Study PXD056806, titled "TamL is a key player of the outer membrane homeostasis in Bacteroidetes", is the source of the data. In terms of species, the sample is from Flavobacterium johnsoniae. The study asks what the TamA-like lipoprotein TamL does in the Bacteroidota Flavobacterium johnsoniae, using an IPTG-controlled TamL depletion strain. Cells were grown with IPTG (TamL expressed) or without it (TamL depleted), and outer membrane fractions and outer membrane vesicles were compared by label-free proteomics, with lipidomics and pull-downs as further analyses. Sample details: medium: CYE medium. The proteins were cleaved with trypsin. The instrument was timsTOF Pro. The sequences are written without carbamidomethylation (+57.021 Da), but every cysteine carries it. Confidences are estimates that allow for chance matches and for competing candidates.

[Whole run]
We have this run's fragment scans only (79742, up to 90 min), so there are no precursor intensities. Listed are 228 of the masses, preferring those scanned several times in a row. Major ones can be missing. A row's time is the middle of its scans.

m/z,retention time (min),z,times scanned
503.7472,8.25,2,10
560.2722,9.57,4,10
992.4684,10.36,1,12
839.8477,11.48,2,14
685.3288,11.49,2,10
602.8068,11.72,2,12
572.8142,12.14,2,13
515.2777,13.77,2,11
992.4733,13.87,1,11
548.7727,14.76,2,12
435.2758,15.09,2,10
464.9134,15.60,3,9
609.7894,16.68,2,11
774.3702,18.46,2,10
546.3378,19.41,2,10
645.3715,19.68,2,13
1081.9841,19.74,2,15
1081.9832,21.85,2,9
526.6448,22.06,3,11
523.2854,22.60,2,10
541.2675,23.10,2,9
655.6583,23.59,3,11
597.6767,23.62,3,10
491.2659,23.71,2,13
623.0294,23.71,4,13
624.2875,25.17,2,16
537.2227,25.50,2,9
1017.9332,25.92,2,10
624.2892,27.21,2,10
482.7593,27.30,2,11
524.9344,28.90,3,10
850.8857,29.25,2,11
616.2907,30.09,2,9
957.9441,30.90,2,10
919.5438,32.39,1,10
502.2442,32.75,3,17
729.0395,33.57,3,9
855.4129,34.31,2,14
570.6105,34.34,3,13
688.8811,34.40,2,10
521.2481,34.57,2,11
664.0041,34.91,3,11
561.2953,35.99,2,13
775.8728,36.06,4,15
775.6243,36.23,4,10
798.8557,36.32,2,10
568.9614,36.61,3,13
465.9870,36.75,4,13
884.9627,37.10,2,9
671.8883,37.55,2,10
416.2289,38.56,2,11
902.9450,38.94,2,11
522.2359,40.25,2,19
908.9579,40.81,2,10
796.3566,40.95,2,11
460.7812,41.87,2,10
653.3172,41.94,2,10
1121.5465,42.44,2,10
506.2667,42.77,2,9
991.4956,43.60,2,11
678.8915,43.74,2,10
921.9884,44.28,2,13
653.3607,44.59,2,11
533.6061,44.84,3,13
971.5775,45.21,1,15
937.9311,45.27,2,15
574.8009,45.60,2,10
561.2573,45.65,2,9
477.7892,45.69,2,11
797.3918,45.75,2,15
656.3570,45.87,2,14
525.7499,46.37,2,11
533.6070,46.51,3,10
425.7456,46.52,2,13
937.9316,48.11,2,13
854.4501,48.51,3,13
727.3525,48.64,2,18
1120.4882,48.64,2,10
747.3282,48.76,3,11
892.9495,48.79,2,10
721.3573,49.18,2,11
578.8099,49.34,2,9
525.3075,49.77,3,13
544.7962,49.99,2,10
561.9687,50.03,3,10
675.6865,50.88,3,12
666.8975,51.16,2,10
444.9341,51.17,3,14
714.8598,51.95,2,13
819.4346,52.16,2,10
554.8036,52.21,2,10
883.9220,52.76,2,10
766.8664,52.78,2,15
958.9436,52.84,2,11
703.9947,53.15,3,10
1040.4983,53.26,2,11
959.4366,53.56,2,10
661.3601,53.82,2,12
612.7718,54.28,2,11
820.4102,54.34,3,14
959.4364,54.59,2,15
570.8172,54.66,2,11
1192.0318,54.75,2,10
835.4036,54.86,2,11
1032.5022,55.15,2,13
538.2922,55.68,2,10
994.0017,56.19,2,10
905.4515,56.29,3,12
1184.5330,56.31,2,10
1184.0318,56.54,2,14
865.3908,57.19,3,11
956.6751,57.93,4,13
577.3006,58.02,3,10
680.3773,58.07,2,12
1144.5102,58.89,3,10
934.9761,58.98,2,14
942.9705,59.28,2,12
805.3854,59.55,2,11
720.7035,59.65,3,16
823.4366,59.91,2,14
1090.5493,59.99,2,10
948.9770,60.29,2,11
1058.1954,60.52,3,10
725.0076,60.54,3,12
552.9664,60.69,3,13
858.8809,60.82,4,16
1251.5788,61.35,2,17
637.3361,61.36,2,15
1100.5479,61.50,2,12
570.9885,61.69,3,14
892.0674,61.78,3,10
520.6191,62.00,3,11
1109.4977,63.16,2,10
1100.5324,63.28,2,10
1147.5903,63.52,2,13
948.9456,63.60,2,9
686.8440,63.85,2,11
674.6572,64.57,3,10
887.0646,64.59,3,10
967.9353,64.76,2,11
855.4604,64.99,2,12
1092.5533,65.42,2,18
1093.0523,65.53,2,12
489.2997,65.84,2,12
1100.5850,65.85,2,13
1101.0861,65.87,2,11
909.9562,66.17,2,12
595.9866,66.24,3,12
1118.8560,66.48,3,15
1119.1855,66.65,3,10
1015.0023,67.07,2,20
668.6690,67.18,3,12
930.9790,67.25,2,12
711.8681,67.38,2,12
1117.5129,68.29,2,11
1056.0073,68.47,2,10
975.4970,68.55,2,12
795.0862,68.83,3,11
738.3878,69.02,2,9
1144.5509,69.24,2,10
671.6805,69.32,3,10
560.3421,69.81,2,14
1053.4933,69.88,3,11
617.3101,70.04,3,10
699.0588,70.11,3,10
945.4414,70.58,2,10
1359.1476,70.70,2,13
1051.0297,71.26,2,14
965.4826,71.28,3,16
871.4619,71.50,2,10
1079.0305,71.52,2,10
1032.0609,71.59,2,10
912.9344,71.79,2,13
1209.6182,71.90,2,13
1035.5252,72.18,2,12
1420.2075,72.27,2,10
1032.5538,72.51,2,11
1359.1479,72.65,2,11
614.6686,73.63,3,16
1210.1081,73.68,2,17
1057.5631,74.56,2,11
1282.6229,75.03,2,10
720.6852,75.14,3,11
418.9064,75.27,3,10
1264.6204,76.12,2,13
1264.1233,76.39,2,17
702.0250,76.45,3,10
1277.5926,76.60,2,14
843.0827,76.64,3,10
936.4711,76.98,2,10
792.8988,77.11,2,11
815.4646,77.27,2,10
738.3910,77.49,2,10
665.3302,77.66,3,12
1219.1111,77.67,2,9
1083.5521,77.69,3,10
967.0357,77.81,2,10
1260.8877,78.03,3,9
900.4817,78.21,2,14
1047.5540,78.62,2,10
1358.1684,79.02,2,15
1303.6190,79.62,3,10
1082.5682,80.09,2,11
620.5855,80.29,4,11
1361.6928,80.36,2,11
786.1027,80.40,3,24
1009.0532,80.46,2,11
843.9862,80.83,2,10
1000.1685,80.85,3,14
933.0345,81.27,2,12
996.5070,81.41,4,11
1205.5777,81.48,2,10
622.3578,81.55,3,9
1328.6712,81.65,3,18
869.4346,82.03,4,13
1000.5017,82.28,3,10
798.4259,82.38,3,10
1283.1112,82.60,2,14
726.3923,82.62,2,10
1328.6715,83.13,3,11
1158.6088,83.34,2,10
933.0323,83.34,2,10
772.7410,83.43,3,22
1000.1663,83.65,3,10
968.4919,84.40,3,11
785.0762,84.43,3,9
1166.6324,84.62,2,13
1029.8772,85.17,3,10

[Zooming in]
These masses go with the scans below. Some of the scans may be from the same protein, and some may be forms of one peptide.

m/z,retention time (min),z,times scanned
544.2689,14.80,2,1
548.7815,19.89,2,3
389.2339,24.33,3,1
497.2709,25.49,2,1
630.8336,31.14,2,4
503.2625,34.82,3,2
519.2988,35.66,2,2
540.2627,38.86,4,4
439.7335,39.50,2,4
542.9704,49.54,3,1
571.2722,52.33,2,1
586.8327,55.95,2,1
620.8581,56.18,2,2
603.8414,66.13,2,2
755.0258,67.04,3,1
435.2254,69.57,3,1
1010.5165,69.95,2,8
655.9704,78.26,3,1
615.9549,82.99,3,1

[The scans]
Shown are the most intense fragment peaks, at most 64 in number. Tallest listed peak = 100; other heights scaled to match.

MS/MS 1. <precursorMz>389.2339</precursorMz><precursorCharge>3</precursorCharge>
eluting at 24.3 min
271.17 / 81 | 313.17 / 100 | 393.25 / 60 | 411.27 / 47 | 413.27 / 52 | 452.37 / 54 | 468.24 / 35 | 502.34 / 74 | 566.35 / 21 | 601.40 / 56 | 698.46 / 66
Assignments:
y4	502.34
y5 +V	601.40
y6 +P	698.46
b4	468.24
y2-17	271.17
b3-18	313.17
Peptide call: KAMHPVTILR, very likely

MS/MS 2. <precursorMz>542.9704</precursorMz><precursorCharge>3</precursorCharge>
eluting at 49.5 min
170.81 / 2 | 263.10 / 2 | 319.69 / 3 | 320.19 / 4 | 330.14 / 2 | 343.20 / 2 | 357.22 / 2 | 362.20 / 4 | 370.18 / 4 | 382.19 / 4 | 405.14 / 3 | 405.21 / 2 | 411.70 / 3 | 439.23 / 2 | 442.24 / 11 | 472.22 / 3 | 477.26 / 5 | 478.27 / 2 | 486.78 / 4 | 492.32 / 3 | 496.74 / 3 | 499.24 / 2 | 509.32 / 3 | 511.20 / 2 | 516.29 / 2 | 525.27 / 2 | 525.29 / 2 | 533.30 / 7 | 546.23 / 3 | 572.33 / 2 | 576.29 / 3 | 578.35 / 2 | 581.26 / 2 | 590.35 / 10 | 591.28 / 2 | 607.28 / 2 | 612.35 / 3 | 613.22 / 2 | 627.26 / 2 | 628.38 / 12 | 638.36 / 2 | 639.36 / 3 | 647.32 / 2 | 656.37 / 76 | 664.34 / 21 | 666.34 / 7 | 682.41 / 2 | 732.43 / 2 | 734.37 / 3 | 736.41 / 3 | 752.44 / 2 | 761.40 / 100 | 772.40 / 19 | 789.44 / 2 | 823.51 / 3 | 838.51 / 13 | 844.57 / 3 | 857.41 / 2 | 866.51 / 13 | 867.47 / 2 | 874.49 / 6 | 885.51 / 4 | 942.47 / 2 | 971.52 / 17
Assignments:
y3 +TER	405.21
y4 +K	533.30
y5 +M	664.34
y6 +P	761.40
y7 +I	874.49
y8 +P	971.52
b4	442.24
b6 +TI	656.37
b8 +PI	866.51
y5-17	647.32
y8-18^2+	477.26
b5-18	525.29
b6-18	638.36
b6-18^2+	319.69
a6	628.38
a8	838.51
Peptide call: RGEVTIPIPMKTER, near certain

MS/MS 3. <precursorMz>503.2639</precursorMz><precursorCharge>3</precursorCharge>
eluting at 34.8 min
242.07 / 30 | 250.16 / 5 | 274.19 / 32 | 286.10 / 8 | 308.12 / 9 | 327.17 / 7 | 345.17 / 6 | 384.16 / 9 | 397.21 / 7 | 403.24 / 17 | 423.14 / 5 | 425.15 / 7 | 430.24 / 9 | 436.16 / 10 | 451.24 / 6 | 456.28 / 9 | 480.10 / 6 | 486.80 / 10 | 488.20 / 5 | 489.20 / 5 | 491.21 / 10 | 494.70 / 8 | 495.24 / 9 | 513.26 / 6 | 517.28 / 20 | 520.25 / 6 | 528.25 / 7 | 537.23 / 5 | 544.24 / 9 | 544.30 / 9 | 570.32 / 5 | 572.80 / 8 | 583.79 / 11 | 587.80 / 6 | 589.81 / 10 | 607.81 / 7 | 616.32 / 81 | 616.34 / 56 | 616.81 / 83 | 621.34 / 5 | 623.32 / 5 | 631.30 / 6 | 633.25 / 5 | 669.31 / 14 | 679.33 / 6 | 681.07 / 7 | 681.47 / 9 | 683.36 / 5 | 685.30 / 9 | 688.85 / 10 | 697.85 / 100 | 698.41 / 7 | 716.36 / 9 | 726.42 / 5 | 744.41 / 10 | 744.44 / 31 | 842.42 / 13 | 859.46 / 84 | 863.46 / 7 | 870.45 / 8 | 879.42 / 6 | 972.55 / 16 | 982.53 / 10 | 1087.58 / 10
Assignments:
y2 +VR	274.19
y3 +E	403.24
y4 +N	517.28
y5 +V	616.34
y6 +K	744.44
y7 +D	859.46
y7^2+	430.24
y8 +I	972.55
y9 +D	1087.58
y9^2+	544.30
y10^2+ +S	587.80
y11^2+ +G	616.32
y12^2+ +Y	697.85
y6-18	726.42
y7-17	842.42
y11-17^2+	607.81
y12-18^2+	688.85
b6-18	631.30
internal YGS	308.12
internal IDKV	456.28
y11^2+ isotope	616.81
Peptide call: IYGSDIDKVNEVR, near certain

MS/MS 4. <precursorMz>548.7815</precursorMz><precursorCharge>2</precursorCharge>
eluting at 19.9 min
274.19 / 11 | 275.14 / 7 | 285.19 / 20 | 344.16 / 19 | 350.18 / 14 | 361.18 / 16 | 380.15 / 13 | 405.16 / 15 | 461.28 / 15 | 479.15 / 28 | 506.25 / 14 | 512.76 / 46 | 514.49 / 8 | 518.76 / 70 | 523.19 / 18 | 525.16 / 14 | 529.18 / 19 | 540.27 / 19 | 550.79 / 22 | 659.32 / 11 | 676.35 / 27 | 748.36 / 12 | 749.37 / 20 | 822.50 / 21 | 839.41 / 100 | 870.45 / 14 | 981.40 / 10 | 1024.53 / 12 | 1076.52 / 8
Assignments:
y4	461.28
b6	749.37
p-17^2+	540.27
Peptide call: TIYEELSNK, toss-up

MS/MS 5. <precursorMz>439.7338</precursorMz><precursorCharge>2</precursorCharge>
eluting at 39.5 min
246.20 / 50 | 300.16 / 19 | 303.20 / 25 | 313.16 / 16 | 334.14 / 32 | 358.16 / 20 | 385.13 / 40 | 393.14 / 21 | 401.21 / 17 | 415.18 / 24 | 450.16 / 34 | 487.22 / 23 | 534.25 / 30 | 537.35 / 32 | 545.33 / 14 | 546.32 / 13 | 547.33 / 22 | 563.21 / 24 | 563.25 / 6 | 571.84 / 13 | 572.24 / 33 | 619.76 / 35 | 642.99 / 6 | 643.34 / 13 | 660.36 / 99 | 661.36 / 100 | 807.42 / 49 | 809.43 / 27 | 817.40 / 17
Assignments:
y3 +GVK	303.20
y5 +EL	545.33
y6 +D	660.36
y7 +F	807.42
b3 +AFD	334.14
y6-17	643.34
internal ELG	300.16
internal DEL	358.16
Peptide call: AFDELGVK, near certain

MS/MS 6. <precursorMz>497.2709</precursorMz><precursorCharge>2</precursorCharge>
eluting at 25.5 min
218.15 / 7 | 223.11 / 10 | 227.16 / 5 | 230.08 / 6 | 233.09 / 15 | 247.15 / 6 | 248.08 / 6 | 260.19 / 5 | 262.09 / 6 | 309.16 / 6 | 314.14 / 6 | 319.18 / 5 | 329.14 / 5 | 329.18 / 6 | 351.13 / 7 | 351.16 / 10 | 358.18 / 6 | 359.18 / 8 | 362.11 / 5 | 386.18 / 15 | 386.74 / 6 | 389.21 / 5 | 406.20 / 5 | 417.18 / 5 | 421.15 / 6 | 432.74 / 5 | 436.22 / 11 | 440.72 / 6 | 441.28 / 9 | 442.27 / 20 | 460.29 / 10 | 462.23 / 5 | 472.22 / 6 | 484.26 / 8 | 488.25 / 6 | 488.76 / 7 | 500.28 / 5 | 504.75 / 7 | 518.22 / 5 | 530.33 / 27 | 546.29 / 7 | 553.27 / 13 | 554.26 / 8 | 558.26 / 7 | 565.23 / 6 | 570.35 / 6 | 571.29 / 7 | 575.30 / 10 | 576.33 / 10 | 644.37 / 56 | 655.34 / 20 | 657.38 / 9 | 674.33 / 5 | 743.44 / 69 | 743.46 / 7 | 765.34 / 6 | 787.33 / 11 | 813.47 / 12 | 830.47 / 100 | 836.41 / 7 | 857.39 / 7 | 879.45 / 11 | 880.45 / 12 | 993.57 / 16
Assignments:
y2 +IK	260.19
y5 +AQA	530.33
y6 +N	644.37
y7 +V	743.44
y8 +S	830.47
y4-18	441.28
y4-17	442.27
b2-18	233.09
b5-17	518.22
a2	223.11
p-17^2+	488.76
Peptide call: YSVNAQAIK, near certain

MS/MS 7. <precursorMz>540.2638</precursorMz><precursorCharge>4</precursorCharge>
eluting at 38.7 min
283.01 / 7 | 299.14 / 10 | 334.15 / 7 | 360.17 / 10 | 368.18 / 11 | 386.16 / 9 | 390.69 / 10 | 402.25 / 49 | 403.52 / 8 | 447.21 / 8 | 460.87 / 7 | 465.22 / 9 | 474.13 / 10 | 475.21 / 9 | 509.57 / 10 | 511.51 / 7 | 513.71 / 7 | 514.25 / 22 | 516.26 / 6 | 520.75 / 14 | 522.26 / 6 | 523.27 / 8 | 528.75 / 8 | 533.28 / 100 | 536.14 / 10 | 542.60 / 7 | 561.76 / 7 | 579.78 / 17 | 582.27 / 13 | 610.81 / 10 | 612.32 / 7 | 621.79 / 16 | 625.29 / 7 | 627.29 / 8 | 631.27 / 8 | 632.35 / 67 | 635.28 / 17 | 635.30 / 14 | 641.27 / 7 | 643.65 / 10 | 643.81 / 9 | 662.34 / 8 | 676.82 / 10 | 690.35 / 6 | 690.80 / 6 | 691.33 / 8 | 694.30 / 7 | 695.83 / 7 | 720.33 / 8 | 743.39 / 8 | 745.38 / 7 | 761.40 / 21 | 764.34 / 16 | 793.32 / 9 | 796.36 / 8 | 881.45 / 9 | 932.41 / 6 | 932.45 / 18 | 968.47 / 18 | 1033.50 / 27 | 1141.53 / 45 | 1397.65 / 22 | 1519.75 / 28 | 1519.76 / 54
Assignments:
y3 +LNR	402.25
y4 +M	533.28
y5 +V	632.35
y6 +E	761.40
b3 +MVH	368.18
b5 +VD	582.27
b6^2+ +H	360.17
b10	1141.53
b11^2+ +Q	635.28
b12 +Q	1397.65
b13^3+ +E	509.57
y4-17	516.26
y6-18	743.39
b12-17^2+	690.80
Peptide call: MVHVDHHLGDQQEVMLNR, near certain

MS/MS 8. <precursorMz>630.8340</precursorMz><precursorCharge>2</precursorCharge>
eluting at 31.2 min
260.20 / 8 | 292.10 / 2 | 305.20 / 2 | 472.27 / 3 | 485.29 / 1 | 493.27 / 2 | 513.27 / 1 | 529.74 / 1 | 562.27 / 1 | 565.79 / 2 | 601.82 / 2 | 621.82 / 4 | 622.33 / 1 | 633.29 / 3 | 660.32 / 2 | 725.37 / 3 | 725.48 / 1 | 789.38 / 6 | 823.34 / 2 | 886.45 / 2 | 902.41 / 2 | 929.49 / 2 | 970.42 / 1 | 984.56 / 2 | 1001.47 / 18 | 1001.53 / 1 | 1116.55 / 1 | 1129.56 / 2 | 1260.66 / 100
Assignments:
y2 +IK	260.20
y4 +PD	472.27
y9	984.56
b7	789.38
b8 +P	886.45
b9 +D	1001.47
p-18^2+	621.82
p-17^2+	622.33
p	1260.66
Peptide call: FEAGRVEPDIK, very likely

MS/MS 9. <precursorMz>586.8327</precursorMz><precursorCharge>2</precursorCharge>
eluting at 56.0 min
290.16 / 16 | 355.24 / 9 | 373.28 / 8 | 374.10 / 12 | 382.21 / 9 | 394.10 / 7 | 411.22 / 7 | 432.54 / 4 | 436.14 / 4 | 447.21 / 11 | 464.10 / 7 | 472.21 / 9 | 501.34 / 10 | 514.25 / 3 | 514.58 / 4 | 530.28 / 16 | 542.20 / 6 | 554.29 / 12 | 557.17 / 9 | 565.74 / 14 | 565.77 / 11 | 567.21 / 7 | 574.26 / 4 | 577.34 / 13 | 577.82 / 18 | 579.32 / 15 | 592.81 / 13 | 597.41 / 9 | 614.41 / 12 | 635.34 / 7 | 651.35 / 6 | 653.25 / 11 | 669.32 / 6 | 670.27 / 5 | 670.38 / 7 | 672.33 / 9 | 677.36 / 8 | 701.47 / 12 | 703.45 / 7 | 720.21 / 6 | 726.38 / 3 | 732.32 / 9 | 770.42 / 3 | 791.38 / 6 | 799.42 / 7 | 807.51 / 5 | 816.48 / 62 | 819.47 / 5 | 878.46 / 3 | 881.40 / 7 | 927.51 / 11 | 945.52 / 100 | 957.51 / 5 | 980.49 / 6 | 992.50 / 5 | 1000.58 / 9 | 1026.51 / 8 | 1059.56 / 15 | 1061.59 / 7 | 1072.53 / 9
Assignments:
y3 +ILK	373.28
y4 +Q	501.34
y5 +I	614.41
y6 +S	701.47
y7 +D	816.48
y8 +E	945.52
y9 +N	1059.56
y9^2+	530.28
b4	472.21
b6 +SI	672.33
y8-18	927.51
b5-17	542.20
p-18^2+	577.82
internal IQI	355.24
Peptide call: LNEDSIQILK, near certain

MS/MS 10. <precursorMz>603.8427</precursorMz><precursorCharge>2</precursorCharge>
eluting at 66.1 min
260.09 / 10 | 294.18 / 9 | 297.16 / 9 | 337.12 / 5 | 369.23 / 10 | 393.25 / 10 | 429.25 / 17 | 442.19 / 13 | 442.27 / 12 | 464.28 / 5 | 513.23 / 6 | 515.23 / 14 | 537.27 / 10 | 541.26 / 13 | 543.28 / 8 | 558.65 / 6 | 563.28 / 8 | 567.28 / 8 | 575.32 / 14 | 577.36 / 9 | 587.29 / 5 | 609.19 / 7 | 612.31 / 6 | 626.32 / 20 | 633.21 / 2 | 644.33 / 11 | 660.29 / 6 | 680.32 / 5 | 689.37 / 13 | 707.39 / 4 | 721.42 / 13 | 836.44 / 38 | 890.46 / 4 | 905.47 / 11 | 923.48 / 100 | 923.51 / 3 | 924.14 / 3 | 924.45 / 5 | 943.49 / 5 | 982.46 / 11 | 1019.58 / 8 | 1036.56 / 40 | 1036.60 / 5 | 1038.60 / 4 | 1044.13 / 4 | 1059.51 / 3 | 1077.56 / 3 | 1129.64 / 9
Assignments:
y2 +FK	294.18
y3 +V	393.25
y4 +A	464.28
y5 +L	577.36
y7 +GS	721.42
y8 +D	836.44
y9 +S	923.48
y10 +L	1036.56
b6	543.28
y9-18	905.47
b7-18	612.31
internal SDG	260.09
Peptide call: AVLSDGSLAVFK, near certain

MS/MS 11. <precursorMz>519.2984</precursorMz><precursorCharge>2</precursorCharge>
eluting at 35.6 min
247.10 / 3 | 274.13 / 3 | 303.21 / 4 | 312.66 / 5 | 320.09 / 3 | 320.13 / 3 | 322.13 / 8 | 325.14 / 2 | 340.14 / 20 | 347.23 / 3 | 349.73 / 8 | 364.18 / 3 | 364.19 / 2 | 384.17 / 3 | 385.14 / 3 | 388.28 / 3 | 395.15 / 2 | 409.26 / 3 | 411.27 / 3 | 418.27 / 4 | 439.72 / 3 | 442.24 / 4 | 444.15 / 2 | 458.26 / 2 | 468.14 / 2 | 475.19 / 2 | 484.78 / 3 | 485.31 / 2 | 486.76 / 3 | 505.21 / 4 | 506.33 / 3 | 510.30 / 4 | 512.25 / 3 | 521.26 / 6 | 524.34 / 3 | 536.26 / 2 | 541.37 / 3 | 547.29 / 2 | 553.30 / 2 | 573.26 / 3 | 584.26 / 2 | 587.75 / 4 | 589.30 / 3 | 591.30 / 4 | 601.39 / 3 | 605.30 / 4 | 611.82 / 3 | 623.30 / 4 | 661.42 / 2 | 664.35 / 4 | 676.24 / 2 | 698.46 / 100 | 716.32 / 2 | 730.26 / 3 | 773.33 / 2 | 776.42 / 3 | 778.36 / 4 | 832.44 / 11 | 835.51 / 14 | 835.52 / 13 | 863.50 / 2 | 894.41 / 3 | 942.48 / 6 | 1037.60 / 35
Against scan 1, the neutral mass is about 128.10 Da lighter. The peaks in common include that scan's y5 and y6. Shifted by that mass: that scan's b4 to 340.14 (b3 here).
Assignments:
y5	601.39
y6 +P	698.46
y6^2+	349.73
y7 +H	835.51
y7^2+	418.27
b3 +AMH	340.14
b5 +PV	536.26
b8 +TIL	863.50
y4-17	485.31
y7-18^2+	409.26
b3-18	322.13
p-18^2+	510.30
p	1037.60
internal PVTIL	524.34
Peptide call: AMHPVTILR, near certain

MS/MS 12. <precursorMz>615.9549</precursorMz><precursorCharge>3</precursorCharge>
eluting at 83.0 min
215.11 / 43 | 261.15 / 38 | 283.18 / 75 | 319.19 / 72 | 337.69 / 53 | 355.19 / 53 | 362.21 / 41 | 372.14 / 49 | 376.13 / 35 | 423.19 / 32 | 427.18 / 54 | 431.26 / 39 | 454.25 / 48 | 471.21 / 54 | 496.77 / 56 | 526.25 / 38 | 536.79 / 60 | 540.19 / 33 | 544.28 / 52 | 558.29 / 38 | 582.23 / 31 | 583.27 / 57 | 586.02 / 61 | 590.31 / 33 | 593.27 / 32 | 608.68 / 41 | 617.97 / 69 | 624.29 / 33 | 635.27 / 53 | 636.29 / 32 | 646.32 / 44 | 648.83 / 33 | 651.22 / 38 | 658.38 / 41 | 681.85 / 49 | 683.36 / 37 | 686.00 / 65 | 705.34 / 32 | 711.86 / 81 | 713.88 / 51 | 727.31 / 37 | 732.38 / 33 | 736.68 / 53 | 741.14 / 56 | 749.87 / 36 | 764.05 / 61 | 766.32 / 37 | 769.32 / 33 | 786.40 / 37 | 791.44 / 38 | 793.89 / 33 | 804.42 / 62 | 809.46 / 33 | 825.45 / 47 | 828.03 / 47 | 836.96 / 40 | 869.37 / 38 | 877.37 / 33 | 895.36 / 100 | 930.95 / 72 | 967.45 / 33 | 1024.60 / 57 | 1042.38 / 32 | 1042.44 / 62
Assignments:
y2 +NK	261.15
y6	766.32
y7 +E	895.36
y8 +F	1042.44
b2 +VD	215.11
b7	804.42
y7-18	877.37
b5-18	526.25
b7-18	786.40
Peptide call: VDLDTFLFEMENMNK, very likely

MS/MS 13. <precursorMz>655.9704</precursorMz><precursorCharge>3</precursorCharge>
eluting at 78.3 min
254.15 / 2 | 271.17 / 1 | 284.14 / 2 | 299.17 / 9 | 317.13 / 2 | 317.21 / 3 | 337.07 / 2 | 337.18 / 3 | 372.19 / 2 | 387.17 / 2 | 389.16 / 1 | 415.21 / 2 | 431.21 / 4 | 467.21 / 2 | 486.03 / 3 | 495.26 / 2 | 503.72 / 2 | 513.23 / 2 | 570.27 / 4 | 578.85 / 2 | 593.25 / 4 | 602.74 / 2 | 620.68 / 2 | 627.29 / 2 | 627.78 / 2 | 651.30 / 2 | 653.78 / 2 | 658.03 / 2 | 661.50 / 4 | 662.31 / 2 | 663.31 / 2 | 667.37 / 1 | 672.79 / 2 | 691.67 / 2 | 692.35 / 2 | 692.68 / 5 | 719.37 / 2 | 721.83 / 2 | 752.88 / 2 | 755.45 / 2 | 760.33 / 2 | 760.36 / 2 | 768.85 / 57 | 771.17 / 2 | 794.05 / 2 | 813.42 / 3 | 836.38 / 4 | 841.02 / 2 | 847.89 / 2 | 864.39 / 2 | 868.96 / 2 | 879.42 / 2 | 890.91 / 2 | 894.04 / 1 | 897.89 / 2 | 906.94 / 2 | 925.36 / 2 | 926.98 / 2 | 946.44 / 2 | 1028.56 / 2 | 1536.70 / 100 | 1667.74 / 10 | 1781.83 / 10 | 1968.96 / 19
Assignments:
y3 +IGK	317.21
y7	813.42
y11^2+	627.29
y13 +PW	1536.70
y13^2+	768.85
y14 +M	1667.74
y15^2+ +L	890.91
b3 +ANL	299.17
y4-17	415.21
y13-17^2+	760.33
a3	271.17
internal PW	284.14
internal PWDGH	593.25
Peptide call: ANLMPWDGHMSFFDIGK, very likely

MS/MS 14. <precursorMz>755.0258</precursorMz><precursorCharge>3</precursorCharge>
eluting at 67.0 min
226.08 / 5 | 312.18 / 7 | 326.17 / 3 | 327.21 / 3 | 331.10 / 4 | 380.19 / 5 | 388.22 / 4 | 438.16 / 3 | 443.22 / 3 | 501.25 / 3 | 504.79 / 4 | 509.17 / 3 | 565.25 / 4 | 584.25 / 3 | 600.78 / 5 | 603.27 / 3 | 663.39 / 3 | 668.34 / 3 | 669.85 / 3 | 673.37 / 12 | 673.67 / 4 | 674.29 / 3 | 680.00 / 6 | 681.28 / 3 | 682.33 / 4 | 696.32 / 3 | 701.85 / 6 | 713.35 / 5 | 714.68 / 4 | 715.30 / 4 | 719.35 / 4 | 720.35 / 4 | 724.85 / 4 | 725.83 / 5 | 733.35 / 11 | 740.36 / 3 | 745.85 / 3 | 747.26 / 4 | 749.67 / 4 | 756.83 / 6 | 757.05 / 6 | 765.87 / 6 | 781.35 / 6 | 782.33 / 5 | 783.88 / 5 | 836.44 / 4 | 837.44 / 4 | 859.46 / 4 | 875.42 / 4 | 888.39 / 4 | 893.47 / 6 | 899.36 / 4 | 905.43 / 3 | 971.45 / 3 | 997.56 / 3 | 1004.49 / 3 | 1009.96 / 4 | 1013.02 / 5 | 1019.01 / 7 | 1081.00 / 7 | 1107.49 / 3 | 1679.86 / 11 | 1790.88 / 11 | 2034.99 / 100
Assignments:
y2 +HR	312.18
y5 +TFL	673.37
y6 +Y	836.44
y7 +G	893.47
y12^2+	733.35
y13^2+ +T	783.88
y14 +L	1679.86
y17 +PEE	2034.99
y12-17^2+	724.85
y15-18	1790.88
b4-17	438.16
Peptide call: NNPEELTSQDELGYTFLHR, very likely

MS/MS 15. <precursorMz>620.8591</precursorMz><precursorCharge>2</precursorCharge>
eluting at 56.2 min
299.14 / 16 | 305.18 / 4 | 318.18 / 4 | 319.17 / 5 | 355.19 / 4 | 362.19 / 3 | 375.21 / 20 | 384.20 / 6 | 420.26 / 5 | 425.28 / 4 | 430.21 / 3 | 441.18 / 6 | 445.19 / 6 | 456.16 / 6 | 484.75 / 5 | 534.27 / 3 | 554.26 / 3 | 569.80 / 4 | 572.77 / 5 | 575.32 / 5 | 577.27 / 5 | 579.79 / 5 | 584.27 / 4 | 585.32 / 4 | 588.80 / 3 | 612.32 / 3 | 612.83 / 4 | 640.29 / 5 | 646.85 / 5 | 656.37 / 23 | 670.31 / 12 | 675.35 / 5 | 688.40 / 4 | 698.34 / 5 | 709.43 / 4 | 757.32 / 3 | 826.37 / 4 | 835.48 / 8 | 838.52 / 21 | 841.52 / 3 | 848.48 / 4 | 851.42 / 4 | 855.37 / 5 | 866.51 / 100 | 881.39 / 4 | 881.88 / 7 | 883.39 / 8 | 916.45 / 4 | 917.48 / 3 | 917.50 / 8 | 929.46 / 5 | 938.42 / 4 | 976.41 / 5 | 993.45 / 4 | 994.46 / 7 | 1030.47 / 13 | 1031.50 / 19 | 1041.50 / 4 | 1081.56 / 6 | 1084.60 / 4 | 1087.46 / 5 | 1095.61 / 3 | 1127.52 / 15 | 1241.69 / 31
Compared with scan 2, the neutral mass is about 386.19 Da lighter. The peaks in common include scan 2's b6 and b8. Shifted by that mass: that scan's y6 to 375.21 (y3 here).
Assignments:
y3 +PMK	375.21
y10	1084.60
b6	656.37
b8 +PI	866.51
b8-18	848.48
a8	838.52
internal TIPI	425.28
Peptide call: RGEVTIPIPMK, very likely

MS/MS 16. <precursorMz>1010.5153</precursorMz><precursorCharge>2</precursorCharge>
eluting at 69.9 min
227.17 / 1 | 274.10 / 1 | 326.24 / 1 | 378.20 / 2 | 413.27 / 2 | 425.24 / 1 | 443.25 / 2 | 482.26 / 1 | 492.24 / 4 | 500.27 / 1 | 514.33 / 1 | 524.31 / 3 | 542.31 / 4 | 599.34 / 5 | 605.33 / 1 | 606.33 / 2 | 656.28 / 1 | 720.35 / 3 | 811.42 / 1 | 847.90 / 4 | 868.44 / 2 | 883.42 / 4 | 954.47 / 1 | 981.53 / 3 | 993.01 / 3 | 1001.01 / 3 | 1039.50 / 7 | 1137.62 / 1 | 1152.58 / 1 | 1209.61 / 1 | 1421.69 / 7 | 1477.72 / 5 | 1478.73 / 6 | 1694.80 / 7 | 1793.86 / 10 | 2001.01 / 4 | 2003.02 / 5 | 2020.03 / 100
Assignments: no ion series assigned
Peptide call: unknown

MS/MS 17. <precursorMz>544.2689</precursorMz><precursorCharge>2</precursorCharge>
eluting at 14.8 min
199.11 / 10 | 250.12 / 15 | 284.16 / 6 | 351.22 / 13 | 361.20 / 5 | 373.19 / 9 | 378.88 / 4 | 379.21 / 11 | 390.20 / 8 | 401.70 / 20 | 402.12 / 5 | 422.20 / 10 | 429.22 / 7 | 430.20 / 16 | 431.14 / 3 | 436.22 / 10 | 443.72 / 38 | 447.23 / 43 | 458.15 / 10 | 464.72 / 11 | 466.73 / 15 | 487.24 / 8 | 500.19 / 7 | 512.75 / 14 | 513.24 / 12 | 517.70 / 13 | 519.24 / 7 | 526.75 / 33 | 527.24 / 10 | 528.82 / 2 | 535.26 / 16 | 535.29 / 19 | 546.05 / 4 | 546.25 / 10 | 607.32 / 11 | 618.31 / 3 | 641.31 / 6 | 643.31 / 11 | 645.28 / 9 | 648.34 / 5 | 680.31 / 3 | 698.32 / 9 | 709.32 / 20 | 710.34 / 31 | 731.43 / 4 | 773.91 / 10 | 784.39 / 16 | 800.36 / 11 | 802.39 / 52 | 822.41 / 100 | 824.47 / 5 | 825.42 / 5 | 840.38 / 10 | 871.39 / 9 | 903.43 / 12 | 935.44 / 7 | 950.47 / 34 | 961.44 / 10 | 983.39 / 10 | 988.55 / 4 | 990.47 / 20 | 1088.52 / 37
Assignments:
y4	447.23
y6 +FD	709.32
y7 +I	822.41
y8 +Q	950.47
b3 +HQI	379.21
b5 +FD	641.31
b6 +G	698.32
y3-17	373.19
y4-18	429.22
y4-17	430.20
y8-18^2+	466.73
b3-18	361.20
b6-18	680.31
a3	351.22
p-18^2+	535.26
Peptide call: HQIFDGTNR, near certain

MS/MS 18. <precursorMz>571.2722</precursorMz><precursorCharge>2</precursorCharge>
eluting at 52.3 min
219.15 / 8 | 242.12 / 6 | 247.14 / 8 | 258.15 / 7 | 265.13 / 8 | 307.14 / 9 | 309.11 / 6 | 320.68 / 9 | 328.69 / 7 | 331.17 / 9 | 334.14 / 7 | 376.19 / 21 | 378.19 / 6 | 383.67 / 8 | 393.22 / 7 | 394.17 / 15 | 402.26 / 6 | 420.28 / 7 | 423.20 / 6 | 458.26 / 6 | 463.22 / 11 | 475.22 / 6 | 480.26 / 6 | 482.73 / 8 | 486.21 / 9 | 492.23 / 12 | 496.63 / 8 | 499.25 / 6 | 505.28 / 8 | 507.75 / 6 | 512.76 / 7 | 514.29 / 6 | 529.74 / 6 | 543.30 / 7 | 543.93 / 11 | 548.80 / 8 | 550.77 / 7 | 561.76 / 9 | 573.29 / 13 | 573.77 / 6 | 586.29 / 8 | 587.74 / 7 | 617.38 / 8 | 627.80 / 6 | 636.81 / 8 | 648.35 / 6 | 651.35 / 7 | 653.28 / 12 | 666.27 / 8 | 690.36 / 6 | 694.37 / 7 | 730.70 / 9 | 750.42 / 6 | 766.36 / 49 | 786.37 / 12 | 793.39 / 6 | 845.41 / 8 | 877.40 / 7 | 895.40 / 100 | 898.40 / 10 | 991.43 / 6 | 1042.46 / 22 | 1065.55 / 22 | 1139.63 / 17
Assignments:
y3 +SCK	394.17
y5 +CV	653.28
y6 +L	766.36
y7 +E	895.40
y8 +F	1042.46
b2 +VF	247.14
b3 +E	376.19
y7-18	877.40
a2	219.15
Peptide call: VFELCVSCK, near certain

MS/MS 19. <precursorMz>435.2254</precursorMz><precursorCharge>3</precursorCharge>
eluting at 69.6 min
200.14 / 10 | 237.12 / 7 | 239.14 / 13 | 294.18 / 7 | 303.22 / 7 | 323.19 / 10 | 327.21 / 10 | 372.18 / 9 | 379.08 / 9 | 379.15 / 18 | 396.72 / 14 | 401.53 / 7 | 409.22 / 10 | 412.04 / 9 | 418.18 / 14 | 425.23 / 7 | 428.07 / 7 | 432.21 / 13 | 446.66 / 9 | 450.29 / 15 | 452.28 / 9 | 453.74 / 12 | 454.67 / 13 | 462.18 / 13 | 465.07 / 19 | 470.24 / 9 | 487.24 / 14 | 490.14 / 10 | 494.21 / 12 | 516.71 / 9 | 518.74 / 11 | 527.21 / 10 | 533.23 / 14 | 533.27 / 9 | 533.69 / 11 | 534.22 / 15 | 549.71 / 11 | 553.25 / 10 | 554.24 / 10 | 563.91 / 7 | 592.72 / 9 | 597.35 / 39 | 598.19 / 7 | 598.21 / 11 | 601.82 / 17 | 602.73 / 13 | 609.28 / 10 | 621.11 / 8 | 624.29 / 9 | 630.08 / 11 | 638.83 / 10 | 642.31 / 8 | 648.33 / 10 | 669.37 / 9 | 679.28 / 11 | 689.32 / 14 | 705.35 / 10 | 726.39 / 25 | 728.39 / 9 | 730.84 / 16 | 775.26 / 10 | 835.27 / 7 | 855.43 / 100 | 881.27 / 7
Assignments:
y2 +KR	303.22
y3 +F	450.29
y4 +F	597.35
y5 +E	726.39
y6 +E	855.43
y9^2+ +FTV	601.82
b6-18	689.32
Peptide call: TFTVEEFFKR, near certain

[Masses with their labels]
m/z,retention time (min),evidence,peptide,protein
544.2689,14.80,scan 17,HQIFDGTNR,D-lactate dehydrogenase (Cytochrome) (A5FAF2)
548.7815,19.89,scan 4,TIYEELSNK (only a guess),"D-lactate dehydrogenase (Cytochrome) (A5FAF2), if the peptide is right"
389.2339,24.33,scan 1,KAMHPVTILR,D-lactate dehydrogenase (Cytochrome) (A5FAF2)
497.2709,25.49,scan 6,YSVNAQAIK,"Transporter, CPA2 family (A0A1M6WLL9)"
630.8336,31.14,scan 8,FEAGRVEPDIK,D-lactate dehydrogenase (Cytochrome) (A5FAF2)
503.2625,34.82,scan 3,IYGSDIDKVNEVR,D-lactate dehydrogenase (Cytochrome) (A5FAF2)
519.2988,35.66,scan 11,AMHPVTILR,D-lactate dehydrogenase (Cytochrome) (A5FAF2)
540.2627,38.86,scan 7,MVHVDHHLGDQQEVMLNR,Tellurite resistance protein TerB (A0A1M5TAX4)
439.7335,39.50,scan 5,AFDELGVK,"Transporter, CPA2 family (A0A1M6WLL9)"
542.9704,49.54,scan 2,RGEVTIPIPMKTER,"Transporter, CPA2 family (A0A1M6WLL9)"
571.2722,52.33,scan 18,VFELCVSCK,D-lactate dehydrogenase (Cytochrome) (A5FAF2)
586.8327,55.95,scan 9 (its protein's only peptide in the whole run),LNEDSIQILK,hisG (rests on one peptide)
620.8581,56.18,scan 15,RGEVTIPIPMK,"Transporter, CPA2 family (A0A1M6WLL9)"
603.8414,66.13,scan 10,AVLSDGSLAVFK,D-lactate dehydrogenase (Cytochrome) (A5FAF2)
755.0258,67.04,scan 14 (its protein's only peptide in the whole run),NNPEELTSQDELGYTFLHR,"Uncharacterized conserved protein YegJ, DUF2314 family (A0A1M5IRD1) (rests on one peptide)"
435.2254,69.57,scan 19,TFTVEEFFKR,D-lactate dehydrogenase (Cytochrome) (A5FAF2)
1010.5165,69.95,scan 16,unlabelled,-
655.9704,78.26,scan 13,ANLMPWDGHMSFFDIGK,"Transporter, CPA2 family (A0A1M6WLL9)"
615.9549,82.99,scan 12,VDLDTFLFEMENMNK,Tellurite resistance protein TerB (A0A1M5TAX4)

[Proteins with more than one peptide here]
- Scans 1, 3, 8, 10, 11, 17, 18 and 19: 8 peptides of D-lactate dehydrogenase (Cytochrome) (Fjoh_4811, A5FAF2). These scans cover residues 166-177, 375-387, 537-547, 623-631, 838-847 and 949-967 of its 971 residues. Scan 4 may belong here too.
- Scans 2, 5, 6, 13 and 15: 5 peptides of Transporter, CPA2 family (SAMN05444388_102598, A0A1M6WLL9). These scans cover residues 147-154, 413-421, 581-597 and 624-637 of its 745 residues.
- Scans 7 and 12: 2 peptides of Tellurite resistance protein TerB (SAMN05444388_11152, A0A1M5TAX4). These scans cover residues 85-102 and 129-143 of its 143 residues.